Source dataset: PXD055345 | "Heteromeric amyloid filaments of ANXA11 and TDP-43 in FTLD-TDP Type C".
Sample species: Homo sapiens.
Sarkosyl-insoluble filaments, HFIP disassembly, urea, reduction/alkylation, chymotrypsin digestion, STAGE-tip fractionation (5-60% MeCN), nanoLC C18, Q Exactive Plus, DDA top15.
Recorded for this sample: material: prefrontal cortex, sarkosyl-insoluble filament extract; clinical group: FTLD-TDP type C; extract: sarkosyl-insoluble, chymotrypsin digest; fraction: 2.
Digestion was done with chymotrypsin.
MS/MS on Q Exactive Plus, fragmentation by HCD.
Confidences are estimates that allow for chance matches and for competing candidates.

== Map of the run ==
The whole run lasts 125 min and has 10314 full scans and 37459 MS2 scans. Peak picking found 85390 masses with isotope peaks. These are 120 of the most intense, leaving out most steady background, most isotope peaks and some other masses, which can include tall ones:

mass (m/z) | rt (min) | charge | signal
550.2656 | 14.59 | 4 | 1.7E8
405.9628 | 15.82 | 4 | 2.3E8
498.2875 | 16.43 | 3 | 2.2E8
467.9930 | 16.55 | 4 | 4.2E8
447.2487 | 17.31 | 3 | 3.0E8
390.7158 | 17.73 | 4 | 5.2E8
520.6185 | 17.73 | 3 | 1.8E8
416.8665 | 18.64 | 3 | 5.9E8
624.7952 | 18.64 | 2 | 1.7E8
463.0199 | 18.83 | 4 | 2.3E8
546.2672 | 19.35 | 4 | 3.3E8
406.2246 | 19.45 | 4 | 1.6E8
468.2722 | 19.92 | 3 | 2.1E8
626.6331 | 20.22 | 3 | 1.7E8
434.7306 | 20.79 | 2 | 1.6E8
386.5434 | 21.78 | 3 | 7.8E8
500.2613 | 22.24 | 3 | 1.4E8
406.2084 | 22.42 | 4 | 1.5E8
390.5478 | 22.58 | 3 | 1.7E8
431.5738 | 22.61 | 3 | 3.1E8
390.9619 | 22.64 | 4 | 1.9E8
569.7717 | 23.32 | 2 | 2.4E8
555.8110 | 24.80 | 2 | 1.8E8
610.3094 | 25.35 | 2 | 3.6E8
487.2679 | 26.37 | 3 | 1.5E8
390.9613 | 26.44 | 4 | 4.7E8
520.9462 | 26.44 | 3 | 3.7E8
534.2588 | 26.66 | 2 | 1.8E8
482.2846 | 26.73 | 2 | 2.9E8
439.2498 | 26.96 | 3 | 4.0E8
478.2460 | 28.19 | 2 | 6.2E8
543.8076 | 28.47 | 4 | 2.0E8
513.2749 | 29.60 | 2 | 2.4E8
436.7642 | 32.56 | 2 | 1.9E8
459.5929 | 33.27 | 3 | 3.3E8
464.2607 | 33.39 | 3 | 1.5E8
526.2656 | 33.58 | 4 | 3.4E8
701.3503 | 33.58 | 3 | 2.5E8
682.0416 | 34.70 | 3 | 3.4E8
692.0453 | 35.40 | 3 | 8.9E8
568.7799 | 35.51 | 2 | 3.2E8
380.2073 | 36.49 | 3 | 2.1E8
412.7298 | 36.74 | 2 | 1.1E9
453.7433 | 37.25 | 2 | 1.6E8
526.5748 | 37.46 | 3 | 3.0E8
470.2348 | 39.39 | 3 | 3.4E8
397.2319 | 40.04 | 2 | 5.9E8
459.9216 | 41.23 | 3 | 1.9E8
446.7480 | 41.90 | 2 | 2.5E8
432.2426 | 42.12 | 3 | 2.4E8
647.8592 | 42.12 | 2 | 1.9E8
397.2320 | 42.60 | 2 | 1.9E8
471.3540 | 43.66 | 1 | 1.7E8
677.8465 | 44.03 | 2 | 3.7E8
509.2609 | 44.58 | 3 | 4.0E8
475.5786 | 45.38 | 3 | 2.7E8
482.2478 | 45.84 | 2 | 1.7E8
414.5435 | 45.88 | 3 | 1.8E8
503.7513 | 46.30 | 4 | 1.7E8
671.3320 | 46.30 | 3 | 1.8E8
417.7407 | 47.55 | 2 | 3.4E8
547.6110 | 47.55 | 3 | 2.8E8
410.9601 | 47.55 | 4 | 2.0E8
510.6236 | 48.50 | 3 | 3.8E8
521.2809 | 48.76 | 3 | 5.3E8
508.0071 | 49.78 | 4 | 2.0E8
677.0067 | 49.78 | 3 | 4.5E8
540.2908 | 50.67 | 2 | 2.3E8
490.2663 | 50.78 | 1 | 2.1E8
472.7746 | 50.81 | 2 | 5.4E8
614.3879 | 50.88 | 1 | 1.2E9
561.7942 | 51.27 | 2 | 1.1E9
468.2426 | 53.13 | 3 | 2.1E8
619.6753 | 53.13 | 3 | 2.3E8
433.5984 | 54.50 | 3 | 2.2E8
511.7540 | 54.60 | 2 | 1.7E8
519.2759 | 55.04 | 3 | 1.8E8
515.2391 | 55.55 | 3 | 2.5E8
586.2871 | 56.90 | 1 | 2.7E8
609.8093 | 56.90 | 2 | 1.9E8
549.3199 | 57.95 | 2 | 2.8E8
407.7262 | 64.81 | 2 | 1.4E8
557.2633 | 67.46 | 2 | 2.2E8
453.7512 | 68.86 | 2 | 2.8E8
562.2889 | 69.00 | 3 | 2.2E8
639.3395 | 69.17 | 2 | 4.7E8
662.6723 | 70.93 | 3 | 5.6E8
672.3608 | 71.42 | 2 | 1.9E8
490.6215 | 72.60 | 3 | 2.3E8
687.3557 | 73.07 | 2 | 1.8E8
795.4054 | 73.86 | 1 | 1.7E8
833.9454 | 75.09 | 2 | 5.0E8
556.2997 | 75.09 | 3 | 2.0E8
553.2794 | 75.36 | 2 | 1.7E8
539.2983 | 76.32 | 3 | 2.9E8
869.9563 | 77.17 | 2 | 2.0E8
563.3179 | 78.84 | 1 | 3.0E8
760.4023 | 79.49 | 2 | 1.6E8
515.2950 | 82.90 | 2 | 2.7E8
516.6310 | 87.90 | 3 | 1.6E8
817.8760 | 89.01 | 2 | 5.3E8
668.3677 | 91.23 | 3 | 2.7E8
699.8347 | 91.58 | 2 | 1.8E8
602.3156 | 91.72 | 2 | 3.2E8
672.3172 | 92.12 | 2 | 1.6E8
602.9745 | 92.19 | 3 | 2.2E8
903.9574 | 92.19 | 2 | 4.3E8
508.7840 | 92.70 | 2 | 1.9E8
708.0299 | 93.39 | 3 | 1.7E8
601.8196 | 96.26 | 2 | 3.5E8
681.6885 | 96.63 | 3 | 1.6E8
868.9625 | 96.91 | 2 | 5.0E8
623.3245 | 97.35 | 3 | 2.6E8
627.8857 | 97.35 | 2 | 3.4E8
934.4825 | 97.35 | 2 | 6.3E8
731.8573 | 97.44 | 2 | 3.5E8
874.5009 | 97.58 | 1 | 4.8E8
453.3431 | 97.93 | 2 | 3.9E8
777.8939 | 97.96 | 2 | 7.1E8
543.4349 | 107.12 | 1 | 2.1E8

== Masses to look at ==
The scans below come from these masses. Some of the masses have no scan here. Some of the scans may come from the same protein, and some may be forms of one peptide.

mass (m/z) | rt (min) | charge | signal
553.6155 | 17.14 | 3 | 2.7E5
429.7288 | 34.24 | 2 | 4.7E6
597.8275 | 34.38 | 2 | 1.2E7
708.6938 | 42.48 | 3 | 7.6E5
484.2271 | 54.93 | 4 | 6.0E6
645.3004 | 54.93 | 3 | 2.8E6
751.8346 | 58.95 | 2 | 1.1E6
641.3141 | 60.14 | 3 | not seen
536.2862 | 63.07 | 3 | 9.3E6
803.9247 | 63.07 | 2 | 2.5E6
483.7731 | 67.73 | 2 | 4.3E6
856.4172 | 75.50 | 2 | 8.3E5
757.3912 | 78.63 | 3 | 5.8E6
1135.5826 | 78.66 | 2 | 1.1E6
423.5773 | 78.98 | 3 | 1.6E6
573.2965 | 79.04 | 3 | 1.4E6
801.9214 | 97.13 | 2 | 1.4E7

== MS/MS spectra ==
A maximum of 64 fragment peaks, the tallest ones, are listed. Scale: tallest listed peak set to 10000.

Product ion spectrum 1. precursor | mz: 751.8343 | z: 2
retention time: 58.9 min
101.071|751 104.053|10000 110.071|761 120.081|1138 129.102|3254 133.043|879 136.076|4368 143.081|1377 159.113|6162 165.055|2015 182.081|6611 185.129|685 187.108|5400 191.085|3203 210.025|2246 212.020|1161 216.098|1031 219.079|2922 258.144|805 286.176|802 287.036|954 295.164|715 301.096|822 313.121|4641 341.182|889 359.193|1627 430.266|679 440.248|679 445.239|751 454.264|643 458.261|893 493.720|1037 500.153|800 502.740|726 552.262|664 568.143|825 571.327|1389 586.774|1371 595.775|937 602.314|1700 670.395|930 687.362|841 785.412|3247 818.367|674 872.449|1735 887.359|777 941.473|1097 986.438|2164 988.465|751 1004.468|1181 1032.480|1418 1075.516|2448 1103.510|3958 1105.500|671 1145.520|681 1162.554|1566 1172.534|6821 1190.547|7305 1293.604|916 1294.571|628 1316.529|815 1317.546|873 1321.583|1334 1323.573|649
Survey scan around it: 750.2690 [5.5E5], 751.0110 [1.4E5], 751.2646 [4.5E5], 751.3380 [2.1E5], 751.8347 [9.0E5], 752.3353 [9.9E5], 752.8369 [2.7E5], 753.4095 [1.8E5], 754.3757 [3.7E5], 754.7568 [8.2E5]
Interpretation: SVVERVDSC[+57.0215]ASMY, 0.99
Protein: AP-3 complex subunit delta-1 (AP3D1, O14617)
Assigned peaks: 104.053 Imm-M, 133.043 Imm-C(cam), 136.076 Imm-Y, 159.113 a2, 182.081 y1, 187.108 b2, 191.085 int SM-28, 219.079 int SM, 286.176 b3, 313.121 y2, 552.262 b10^2, 571.327 b5, 586.774 b11-18^2, 595.775 b11^2, 670.395 b6, 785.412 b7, 872.449 b8, 1032.480 b9, 1075.516 a10, 1103.510 b10, 1162.554 a11, 1172.534 b11-18, 1190.547 b11, 1321.583 b12

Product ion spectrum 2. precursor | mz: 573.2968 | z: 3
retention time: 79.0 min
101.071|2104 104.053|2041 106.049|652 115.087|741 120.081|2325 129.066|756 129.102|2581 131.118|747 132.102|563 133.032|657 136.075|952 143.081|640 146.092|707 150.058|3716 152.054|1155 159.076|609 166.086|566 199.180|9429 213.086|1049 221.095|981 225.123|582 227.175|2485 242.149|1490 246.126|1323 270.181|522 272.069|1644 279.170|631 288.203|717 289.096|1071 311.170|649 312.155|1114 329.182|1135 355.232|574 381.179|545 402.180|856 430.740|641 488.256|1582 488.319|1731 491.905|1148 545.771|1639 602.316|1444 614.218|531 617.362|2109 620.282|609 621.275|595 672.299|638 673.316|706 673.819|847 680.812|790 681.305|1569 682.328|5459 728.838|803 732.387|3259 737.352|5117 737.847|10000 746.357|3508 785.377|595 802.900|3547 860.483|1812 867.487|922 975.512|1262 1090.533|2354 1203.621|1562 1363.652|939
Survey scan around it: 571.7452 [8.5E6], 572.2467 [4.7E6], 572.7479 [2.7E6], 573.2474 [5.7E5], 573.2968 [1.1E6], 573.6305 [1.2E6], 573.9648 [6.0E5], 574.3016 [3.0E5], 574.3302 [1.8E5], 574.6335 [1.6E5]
Interpretation: ILQC[+57.0215]LDDKDESIRL, 0.99
Protein: AP-3 complex subunit delta-1 (AP3D1, O14617)
Assigned peaks: 101.071 Imm-Q, 132.102 y1, 199.180 a2, 227.175 b2, 242.149 int LQ, 288.203 y2, 289.096 int QC[+57.0215], 355.232 b3, 402.180 int LQC[+57.0215], 430.740 y7^2, 488.256 y8^2, 488.319 y4, 545.771 y9^2, 602.316 y10^2, 617.362 y5, 673.819 y11-17^2, 682.328 y11^2, 732.387 y6, 737.352 y12-18^2, 737.847 y12-17^2, 746.357 y12^2, 785.377 b13-17^2, 802.900 y13^2, 860.483 y7, 975.512 y8, 1090.533 y9, 1203.621 y10, 1363.652 y11

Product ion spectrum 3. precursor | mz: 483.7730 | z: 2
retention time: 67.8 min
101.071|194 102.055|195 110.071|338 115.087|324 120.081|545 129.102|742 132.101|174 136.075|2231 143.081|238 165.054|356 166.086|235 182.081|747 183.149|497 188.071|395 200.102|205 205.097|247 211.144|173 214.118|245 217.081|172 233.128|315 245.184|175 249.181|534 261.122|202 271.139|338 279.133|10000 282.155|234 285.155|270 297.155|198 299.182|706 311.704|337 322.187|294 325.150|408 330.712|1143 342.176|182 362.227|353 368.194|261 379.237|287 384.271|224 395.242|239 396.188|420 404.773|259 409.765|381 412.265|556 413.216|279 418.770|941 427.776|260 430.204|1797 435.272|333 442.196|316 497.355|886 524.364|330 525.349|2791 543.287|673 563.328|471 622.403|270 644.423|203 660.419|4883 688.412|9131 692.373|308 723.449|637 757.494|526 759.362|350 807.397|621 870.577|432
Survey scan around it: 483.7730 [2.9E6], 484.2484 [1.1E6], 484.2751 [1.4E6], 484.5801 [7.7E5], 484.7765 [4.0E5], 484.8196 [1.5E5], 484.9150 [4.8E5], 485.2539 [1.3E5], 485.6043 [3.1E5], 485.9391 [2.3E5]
Interpretation: AARLLYPY, 0.99
Protein: Translocator protein (TSPO, P30536)
Assigned peaks: 115.087 a2, 136.075 Imm-Y, 143.081 b2, 182.081 y1, 261.122 y2-18, 279.133 y2, 282.155 b3-17, 299.182 b3, 384.271 a4, 395.242 b4-17, 412.265 b4, 442.196 y3, 497.355 a5, 525.349 b5, 660.419 a6, 688.412 b6
Likely interfering peptide: RGTDLTDEQIRF, charge 3, m/z 484.25; its peaks: 166.086 y1, 322.187 y2, 430.204 b4, 435.272 y3, 543.287 b5, 563.328 y4, 692.373 y5, 759.362 b7, 807.397 y6

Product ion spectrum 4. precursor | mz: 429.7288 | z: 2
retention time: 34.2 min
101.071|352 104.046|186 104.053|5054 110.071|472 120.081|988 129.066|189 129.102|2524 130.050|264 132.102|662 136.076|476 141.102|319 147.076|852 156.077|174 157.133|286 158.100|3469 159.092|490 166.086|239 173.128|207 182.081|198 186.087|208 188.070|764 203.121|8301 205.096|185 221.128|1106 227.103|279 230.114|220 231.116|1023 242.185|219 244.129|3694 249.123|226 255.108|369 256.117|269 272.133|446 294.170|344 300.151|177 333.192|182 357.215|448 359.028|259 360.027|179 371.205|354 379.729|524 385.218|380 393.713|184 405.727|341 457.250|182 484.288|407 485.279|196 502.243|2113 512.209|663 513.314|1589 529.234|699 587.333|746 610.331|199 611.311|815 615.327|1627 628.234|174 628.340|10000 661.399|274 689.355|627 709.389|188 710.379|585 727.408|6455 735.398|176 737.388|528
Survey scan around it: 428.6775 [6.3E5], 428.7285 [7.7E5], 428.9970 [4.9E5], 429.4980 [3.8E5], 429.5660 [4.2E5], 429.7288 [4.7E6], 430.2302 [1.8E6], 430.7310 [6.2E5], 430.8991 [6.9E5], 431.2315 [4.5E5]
Interpretation: MVDRLPQ, 0.99
Protein: AP-3 complex subunit delta-1 (AP3D1, O14617)
Assigned peaks: 101.071 Imm-Q, 104.053 Imm-M, 129.066 y1-18, 130.050 y1-17, 147.076 y1, 203.121 a2, 227.103 y2-17, 231.116 b2, 244.129 y2, 272.133 int DR, 357.215 y3, 371.205 int VDR, 385.218 int DRL, 484.288 int VDRL, 502.243 b4, 513.314 y4, 587.333 a5, 610.331 y5-18, 611.311 y5-17, 615.327 b5, 628.340 y5, 710.379 y6-17, 727.408 y6

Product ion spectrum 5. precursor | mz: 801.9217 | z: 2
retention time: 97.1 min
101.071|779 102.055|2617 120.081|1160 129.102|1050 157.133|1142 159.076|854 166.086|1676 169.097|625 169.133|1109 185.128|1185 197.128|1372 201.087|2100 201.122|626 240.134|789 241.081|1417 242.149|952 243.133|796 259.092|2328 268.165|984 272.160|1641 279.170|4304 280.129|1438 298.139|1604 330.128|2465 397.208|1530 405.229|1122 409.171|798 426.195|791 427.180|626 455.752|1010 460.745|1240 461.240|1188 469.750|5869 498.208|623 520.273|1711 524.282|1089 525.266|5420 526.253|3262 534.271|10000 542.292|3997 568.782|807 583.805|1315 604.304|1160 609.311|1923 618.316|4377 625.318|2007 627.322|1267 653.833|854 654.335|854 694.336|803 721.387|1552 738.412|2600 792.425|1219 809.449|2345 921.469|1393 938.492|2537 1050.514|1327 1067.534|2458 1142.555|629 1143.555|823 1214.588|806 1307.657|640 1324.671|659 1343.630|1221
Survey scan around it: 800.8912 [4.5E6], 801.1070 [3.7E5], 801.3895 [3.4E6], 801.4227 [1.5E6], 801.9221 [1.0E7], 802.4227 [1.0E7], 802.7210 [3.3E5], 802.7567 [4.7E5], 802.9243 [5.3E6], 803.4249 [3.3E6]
Interpretation: QAKDVPVAEEVSALF, 0.99
Protein: AP-3 complex subunit delta-1 (AP3D1, O14617)
Assigned peaks: 101.071 a1, 102.055 Imm-E, 120.081 Imm-F, 157.133 int AL-28, 159.076 int SA, 166.086 y1, 169.133 int VP-28, 185.128 int AL, 197.128 int VP, 201.087 int AE, 241.081 int EE-18, 259.092 int EE, 268.165 int PVA, 272.160 int SAL, 279.170 y2, 330.128 int AEE, 397.208 int PVAE, 405.229 b8^2, 426.195 b4-17, 460.745 b9-18^2, 461.240 b9-17^2, 469.750 b9^2, 524.282 b5-18, 525.266 b5-17, 526.253 int PVAEE, 534.271 b10^2, 542.292 b5, 583.805 b11^2, 618.316 b12-18^2, 625.318 int PVAEEV, 627.322 b12^2, 653.833 b13-18^2, 654.335 b13-18^2 M+1, 721.387 b7-17, 738.412 b7, 792.425 b8-17, 809.449 b8, 921.469 b9-17, 938.492 b9, 1050.514 b10-17, 1067.534 b10, 1324.671 b13

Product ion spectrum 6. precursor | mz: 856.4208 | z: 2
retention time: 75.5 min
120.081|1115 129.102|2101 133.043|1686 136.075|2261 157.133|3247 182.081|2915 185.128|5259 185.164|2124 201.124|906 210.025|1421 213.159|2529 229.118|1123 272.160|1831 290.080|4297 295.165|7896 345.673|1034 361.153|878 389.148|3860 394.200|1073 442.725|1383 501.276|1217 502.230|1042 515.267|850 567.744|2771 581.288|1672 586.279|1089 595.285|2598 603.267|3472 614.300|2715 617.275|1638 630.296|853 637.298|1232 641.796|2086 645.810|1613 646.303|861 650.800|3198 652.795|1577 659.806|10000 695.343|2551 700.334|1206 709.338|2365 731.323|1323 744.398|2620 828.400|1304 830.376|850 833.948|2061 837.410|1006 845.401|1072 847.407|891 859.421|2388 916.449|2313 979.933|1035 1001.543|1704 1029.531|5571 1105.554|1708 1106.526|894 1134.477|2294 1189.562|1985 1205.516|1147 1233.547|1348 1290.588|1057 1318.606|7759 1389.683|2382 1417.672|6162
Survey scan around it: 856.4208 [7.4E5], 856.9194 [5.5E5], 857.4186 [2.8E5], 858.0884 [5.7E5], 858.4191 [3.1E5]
Interpretation: LASSTQRN[+0.9840]GIC[+57.0215]EVLY, 0.98
Protein: AP-3 complex subunit delta-1 (AP3D1, O14617)
Assigned peaks: 133.043 Imm-C(cam), 136.075 Imm-Y, 157.133 a2, 182.081 y1, 185.128 b2, 185.164 int VL-28, 201.124 int EV-28, 213.159 int VL, 229.118 int EV, 272.160 b3, 290.080 int C[+57.0215]E, 295.165 y2, 389.148 int C[+57.0215]EV, 502.230 int IC[+57.0215]EV, 515.267 b10^2, 586.279 b11-18^2, 595.285 b11^2, 650.800 b12-18^2, 659.806 b12^2, 700.334 b13-18^2, 709.338 b13^2, 744.398 b7, 847.407 precursor-18^2, 859.421 b8, 916.449 b9, 1001.543 a10, 1029.531 b10, 1106.526 y9-18, 1189.562 b11, 1318.606 b12, 1389.683 a13, 1417.672 b13

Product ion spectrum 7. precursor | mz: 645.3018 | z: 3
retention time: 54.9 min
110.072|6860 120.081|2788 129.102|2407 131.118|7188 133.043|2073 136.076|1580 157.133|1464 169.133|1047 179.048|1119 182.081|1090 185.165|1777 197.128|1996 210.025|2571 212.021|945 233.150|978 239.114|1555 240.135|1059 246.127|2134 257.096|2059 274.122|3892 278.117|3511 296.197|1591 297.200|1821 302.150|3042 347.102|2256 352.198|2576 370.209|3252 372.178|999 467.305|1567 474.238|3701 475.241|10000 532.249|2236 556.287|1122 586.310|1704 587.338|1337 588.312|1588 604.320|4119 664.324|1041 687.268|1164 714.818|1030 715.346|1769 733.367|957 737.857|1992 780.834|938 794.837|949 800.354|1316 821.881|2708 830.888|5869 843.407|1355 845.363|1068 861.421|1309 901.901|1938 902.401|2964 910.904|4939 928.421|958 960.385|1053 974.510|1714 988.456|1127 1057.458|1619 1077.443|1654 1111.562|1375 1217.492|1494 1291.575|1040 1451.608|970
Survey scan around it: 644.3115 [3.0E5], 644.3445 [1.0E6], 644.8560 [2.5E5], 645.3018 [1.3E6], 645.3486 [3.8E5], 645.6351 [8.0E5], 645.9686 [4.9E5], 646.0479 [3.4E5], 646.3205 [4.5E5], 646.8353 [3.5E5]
Interpretation: IC[+57.0215]GEFSEHLQEPHHTL, 0.99
Protein: AP-3 complex subunit delta-1 (AP3D1, O14617)
Assigned peaks: 110.072 Imm-H, 120.081 Imm-F, 133.043 Imm-C(cam), 233.150 y2, 239.114 int HT, 246.127 a2, 274.122 b2, 347.102 int C[+57.0215]GE, 352.198 y3-18, 370.209 y3, 372.178 int PHH, 556.287 y9^2, 586.310 y5-18, 604.320 y5, 664.324 y11^2, 715.346 y6-18, 733.367 y6, 737.857 y12^2, 821.881 y14-18^2, 830.888 y14^2, 843.407 y7-18, 861.421 y7, 901.901 b15^2, 902.401 b15^2 M+1, 910.904 y15^2, 960.385 b8, 974.510 y8, 1111.562 y9

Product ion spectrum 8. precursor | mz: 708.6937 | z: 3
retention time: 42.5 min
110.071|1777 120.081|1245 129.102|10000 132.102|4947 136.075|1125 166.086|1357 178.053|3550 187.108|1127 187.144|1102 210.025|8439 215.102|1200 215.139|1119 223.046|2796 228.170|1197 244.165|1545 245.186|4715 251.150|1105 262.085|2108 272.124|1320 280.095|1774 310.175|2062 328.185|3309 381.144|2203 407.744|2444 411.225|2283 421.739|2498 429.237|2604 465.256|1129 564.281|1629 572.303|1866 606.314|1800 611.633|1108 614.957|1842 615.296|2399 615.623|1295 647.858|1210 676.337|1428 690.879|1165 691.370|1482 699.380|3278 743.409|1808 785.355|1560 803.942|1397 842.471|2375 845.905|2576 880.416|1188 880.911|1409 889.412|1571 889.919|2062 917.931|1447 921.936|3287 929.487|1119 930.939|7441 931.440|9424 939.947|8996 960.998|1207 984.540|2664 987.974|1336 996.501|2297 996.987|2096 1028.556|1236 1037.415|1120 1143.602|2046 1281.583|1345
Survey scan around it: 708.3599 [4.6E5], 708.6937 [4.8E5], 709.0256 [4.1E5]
Interpretation: VKKGENSVSVDGKC[+57.0215]SDSTLL at M+1, 0.98
Protein: AP-3 complex subunit delta-1 (AP3D1, O14617)
Assigned peaks: 132.102 y1, 187.108 int SV, 187.144 int TL-28, 215.102 int VD, 215.139 int TL, 228.170 b2, 245.186 y2, 272.124 int VDG, 421.739 b8^2, 465.256 b9^2, 572.303 b11^2, 743.409 b7, 842.471 b8, 845.905 b16^2, 880.416 b17-18^2, 880.911 b17-17^2, 889.412 b17^2, 889.919 b17^2 M+1, 930.939 b18-18^2, 931.440 b18-17^2, 939.947 b18^2, 987.974 b19-17^2, 1143.602 b11, 1281.583 y12

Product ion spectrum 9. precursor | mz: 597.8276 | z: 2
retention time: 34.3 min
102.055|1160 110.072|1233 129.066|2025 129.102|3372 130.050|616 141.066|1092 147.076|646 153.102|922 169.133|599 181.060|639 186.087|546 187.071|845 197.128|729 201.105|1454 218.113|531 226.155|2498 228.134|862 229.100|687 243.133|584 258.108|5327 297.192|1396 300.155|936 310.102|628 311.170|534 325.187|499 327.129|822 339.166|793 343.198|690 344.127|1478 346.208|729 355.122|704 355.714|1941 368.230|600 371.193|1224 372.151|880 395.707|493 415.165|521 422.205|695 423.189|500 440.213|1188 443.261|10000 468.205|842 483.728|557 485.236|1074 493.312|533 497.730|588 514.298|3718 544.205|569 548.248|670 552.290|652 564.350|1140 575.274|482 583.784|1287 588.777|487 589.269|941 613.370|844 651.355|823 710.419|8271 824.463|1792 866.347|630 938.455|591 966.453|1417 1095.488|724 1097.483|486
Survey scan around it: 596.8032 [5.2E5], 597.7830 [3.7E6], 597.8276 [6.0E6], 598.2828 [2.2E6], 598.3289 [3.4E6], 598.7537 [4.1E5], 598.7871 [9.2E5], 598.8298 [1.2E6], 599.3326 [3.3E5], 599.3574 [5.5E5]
Interpretation: AGELNPVAPKAQ, 0.99
Protein: AP-3 complex subunit delta-1 (AP3D1, O14617)
Assigned peaks: 102.055 Imm-E, 129.066 b2, 130.050 y1-17, 147.076 y1, 169.133 int PV-28, 187.071 int GE, 197.128 int PV, 218.113 y2, 226.155 int PK, 228.134 int LN, 243.133 int EL, 258.108 b3, 297.192 int APK, 300.155 int GEL, 311.170 int NPV, 325.187 int LNP, 343.198 a4, 346.208 y3, 355.714 y7^2, 368.230 int APKA, 371.193 b4, 443.261 y4, 468.205 b5-17, 485.236 b5, 493.312 int PVAPK, 514.298 y5, 564.350 int PVAPKA, 613.370 y6, 710.419 y7, 824.463 y8

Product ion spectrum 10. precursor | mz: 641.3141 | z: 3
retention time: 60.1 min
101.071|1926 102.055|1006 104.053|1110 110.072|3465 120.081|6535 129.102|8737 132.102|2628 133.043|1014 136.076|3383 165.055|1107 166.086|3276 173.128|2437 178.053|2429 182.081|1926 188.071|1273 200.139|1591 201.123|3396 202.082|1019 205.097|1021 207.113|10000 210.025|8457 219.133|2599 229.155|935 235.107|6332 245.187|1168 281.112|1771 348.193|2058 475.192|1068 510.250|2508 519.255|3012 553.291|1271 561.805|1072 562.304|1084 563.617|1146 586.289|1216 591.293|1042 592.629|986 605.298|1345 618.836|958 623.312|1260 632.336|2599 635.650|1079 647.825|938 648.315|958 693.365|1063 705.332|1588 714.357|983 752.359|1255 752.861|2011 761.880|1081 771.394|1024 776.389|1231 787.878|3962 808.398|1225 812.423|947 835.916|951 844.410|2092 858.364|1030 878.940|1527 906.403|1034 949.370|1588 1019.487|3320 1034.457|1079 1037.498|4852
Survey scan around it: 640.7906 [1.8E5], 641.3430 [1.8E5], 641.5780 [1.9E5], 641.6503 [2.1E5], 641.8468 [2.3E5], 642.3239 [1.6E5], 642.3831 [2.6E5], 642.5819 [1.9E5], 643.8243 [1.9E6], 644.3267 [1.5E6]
Interpretation: SFIAKNDEGATHEKLDF, 0.90
Protein: AP-3 complex subunit delta-1 (AP3D1, O14617)
Assigned peaks: 102.055 Imm-E, 110.072 Imm-H, 120.081 Imm-F, 166.086 y1, 207.113 a2, 235.107 b2, 281.112 y2, 348.193 b3, 635.650 precursor-17^3, 752.359 y13^2, 752.861 y13^2 M+1, 776.389 b7, 787.878 y14^2, 812.423 b15-18^2, 835.916 y15-17^2, 844.410 y15^2, 878.940 b16^2

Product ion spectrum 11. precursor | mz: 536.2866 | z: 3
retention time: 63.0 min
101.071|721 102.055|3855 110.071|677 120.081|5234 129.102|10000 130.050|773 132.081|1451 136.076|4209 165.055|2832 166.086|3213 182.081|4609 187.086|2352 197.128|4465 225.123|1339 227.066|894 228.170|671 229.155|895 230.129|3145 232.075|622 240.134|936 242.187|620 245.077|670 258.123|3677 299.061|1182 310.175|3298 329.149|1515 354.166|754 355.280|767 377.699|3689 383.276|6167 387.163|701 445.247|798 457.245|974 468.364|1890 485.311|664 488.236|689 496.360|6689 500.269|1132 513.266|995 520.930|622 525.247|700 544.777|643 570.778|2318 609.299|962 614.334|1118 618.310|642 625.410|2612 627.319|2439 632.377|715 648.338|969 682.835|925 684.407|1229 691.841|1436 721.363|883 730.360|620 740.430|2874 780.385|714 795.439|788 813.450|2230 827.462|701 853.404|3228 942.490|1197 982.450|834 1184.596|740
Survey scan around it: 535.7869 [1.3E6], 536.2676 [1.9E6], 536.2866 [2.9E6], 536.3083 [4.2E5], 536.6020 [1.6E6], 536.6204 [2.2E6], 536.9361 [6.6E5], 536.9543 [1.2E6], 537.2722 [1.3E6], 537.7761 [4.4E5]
Interpretation: RILIEDSDQNLKY, 0.99
Protein: AP-3 complex subunit delta-1 (AP3D1, O14617)
Assigned peaks: 101.071 Imm-Q, 102.055 Imm-E, 136.076 Imm-Y, 182.081 y1, 310.175 y2, 355.280 a3, 383.276 b3, 468.364 a4, 496.360 b4, 625.410 b5, 648.338 y5-17, 740.430 b6, 780.385 y6, 827.462 b7, 942.490 b8, 982.450 y8, 1184.596 b10

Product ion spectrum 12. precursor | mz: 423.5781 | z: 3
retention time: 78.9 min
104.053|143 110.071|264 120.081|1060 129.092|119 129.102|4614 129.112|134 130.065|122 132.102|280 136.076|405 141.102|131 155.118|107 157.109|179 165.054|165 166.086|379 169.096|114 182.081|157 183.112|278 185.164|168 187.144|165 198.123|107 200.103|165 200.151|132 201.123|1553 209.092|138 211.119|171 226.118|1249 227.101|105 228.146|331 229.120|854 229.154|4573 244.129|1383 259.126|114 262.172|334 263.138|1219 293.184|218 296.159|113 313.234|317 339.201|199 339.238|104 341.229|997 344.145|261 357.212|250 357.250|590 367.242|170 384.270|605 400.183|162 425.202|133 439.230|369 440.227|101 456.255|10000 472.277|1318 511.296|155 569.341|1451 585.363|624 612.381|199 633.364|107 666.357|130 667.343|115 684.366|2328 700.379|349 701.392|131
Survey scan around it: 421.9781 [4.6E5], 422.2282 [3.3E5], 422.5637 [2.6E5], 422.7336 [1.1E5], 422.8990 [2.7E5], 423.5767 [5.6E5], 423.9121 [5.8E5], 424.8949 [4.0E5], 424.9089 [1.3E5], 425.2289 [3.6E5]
Interpretation: RALDIDLDKPL, 0.99
Protein: AP-3 complex subunit delta-1 (AP3D1, O14617)
Assigned peaks: 129.112 a1, 132.102 y1, 200.151 a2, 201.123 int LD-28, 211.119 b2-17, 228.146 b2, 229.120 int LD, 229.154 y2, 244.129 int DK, 293.184 y5^2, 313.234 a3, 339.238 y3-18, 341.229 b3, 344.145 int DID, 357.212 int LDK, 357.250 y3, 439.230 b4-17, 456.255 b4, 472.277 y4, 569.341 b5, 585.363 y5, 666.357 b6-18, 667.343 b6-17, 684.366 b6, 700.379 y6

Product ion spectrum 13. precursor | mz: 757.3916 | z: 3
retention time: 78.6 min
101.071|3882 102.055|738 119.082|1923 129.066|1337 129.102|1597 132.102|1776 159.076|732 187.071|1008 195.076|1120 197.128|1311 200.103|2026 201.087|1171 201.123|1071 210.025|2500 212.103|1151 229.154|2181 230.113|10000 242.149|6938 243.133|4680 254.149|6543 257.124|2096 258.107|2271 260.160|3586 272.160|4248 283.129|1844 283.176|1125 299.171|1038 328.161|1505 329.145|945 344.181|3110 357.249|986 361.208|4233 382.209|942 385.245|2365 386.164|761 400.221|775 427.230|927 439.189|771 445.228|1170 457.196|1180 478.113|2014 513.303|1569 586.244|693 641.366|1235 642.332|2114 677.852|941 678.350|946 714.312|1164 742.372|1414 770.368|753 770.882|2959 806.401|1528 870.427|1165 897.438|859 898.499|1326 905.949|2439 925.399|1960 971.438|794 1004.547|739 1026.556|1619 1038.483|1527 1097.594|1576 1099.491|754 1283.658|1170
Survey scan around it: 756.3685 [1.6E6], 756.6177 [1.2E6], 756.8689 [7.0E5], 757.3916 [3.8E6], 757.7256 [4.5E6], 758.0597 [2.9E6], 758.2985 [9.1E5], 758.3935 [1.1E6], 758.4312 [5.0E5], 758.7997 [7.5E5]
Interpretation: ASILQQKEQAGEAEGAQAVTQL, 0.99
Protein: AP-3 complex subunit delta-1 (AP3D1, O14617)
Assigned peaks: 101.071 Imm-Q, 102.055 Imm-E, 129.066 int AG, 132.102 y1, 159.076 b2, 187.071 int GE, 200.103 int QA, 201.087 int EA, 201.123 int SI, 212.103 int TQ-18, 230.113 int TQ, 242.149 y2-18, 243.133 y2-17, 254.149 b3-18, 257.124 int QQ, 258.107 int EQ, 260.160 y2, 272.160 b3, 299.171 int QAV, 328.161 int GAQA, 329.145 int EQA, 344.181 y3-17, 357.249 a4, 361.208 y3, 385.245 b4, 386.164 int EQAG, 400.221 int QAVT, 513.303 b5, 641.366 b6, 642.332 b12^2, 677.852 b13^2, 678.350 b13^2 M+1, 742.372 b14^2, 770.882 b15^2, 806.401 b16^2, 870.427 b17^2, 897.438 b18-17^2, 898.499 b8, 905.949 b18^2, 1026.556 b9, 1097.594 b10, 1283.658 b12

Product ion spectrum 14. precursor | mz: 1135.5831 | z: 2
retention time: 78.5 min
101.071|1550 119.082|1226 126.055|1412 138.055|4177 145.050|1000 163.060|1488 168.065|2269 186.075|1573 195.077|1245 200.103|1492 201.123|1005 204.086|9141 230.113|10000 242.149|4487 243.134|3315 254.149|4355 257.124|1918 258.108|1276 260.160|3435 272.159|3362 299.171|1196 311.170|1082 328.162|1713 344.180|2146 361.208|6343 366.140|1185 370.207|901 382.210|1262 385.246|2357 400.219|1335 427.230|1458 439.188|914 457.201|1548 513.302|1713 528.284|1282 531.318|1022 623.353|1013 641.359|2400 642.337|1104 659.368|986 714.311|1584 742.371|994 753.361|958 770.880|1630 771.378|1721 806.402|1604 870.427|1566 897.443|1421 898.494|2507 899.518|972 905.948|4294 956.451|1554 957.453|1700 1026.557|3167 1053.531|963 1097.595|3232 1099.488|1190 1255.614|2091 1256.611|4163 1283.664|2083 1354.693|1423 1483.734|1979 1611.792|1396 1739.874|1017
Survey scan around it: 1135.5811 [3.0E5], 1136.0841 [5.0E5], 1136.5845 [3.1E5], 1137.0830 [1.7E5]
Same neutral mass as scan 13, at another charge and at about the same time. Recurring here: scan 13's b12^2, b14^2, b15^2, b16^2, b17^2, b18^2, y2 and y3.
Interpretation: ASILQQKEQAGEAEGAQAVTQL, 0.99
Protein: AP-3 complex subunit delta-1 (AP3D1, O14617)
Assigned peaks: 101.071 Imm-Q, 200.103 int QA, 201.123 int SI, 230.113 int TQ, 242.149 y2-18, 243.134 y2-17, 254.149 b3-18, 257.124 int QQ, 258.108 int EQ, 260.160 y2, 272.159 b3, 299.171 int QAV, 328.162 int GAQA, 344.180 y3-17, 361.208 y3, 370.207 int LQQ, 385.246 b4, 400.219 int QAVT, 513.302 b5, 531.318 y5, 623.353 b6-18, 641.359 b6, 642.337 b12^2, 659.368 y6, 742.371 b14^2, 770.880 b15^2, 771.378 b15^2 M+1, 806.402 b16^2, 870.427 b17^2, 897.443 b18-17^2, 898.494 b8, 905.948 b18^2, 1026.557 b9, 1097.595 b10, 1283.664 b12, 1354.693 b13, 1483.734 b14, 1611.792 b16

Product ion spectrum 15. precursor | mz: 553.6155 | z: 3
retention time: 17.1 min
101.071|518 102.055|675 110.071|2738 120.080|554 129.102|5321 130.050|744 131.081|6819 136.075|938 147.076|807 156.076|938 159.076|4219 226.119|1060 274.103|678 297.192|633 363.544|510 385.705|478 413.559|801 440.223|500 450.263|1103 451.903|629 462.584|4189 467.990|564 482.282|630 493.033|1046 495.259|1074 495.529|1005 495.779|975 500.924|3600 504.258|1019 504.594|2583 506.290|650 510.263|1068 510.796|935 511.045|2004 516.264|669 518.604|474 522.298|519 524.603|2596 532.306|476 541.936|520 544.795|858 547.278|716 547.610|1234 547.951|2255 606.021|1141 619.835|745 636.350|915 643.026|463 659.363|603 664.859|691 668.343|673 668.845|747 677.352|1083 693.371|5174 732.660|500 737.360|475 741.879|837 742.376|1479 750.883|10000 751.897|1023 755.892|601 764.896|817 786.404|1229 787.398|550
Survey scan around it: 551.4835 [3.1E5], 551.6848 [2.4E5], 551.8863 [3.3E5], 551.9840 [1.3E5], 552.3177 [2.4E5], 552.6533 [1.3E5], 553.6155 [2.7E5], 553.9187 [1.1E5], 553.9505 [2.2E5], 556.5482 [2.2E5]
Interpretation: SADGGAKRQEHLSRF, 0.98
Protein: Prickle-like protein 2 (PRICKLE2, Q7Z3G6)
Assigned peaks: 101.071 Imm-Q, 102.055 Imm-E, 110.071 Imm-H, 120.080 Imm-F, 131.081 a2, 159.076 b2, 274.103 b3, 385.705 y6-18^2, 462.584 y12^3, 500.924 y13^3, 522.298 y4, 524.603 y14^3, 547.610 precursor-18^3, 636.350 y10^2, 659.363 y5, 664.859 y11^2, 693.371 y12^2, 741.879 y13-18^2, 742.376 y13-17^2, 750.883 y13^2, 786.404 y14^2

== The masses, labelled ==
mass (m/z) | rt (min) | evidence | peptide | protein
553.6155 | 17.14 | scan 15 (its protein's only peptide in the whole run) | SADGGAKRQEHLSRF | PRICKLE2 (rests on one peptide)
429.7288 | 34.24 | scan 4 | MVDRLPQ | AP3D1
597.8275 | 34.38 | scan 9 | AGELNPVAPKAQ | AP3D1
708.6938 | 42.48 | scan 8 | VKKGENSVSVDGKC[+57.0215]SDSTLL at M+1 | AP3D1
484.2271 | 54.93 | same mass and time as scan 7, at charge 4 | IC[+57.0215]GEFSEHLQEPHHTL | AP3D1
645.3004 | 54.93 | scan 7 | IC[+57.0215]GEFSEHLQEPHHTL | AP3D1
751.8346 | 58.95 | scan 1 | SVVERVDSC[+57.0215]ASMY | AP3D1
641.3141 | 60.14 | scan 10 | SFIAKNDEGATHEKLDF | AP3D1
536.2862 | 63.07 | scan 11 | RILIEDSDQNLKY | AP3D1
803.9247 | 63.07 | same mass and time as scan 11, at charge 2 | RILIEDSDQNLKY | AP3D1
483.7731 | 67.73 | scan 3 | AARLLYPY | TSPO
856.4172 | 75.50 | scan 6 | LASSTQRN[+0.9840]GIC[+57.0215]EVLY | AP3D1
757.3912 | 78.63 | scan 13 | ASILQQKEQAGEAEGAQAVTQL | AP3D1
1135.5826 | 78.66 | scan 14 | ASILQQKEQAGEAEGAQAVTQL | AP3D1
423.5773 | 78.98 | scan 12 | RALDIDLDKPL | AP3D1
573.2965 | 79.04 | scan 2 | ILQC[+57.0215]LDDKDESIRL | AP3D1
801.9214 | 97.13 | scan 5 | QAKDVPVAEEVSALF | AP3D1

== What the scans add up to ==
- Scans 1, 2, 4, 5, 6, 7, 8, 9, 10, 11, 12, 13 and 14: 12 peptides of AP-3 complex subunit delta-1 (AP3D1, O14617). These scans cover residues 309-321, 345-358, 469-483, 488-503, 531-559, 586-612, 800-810, 1022-1038, 1095-1107 and 1120-1139 of its 1153 residues.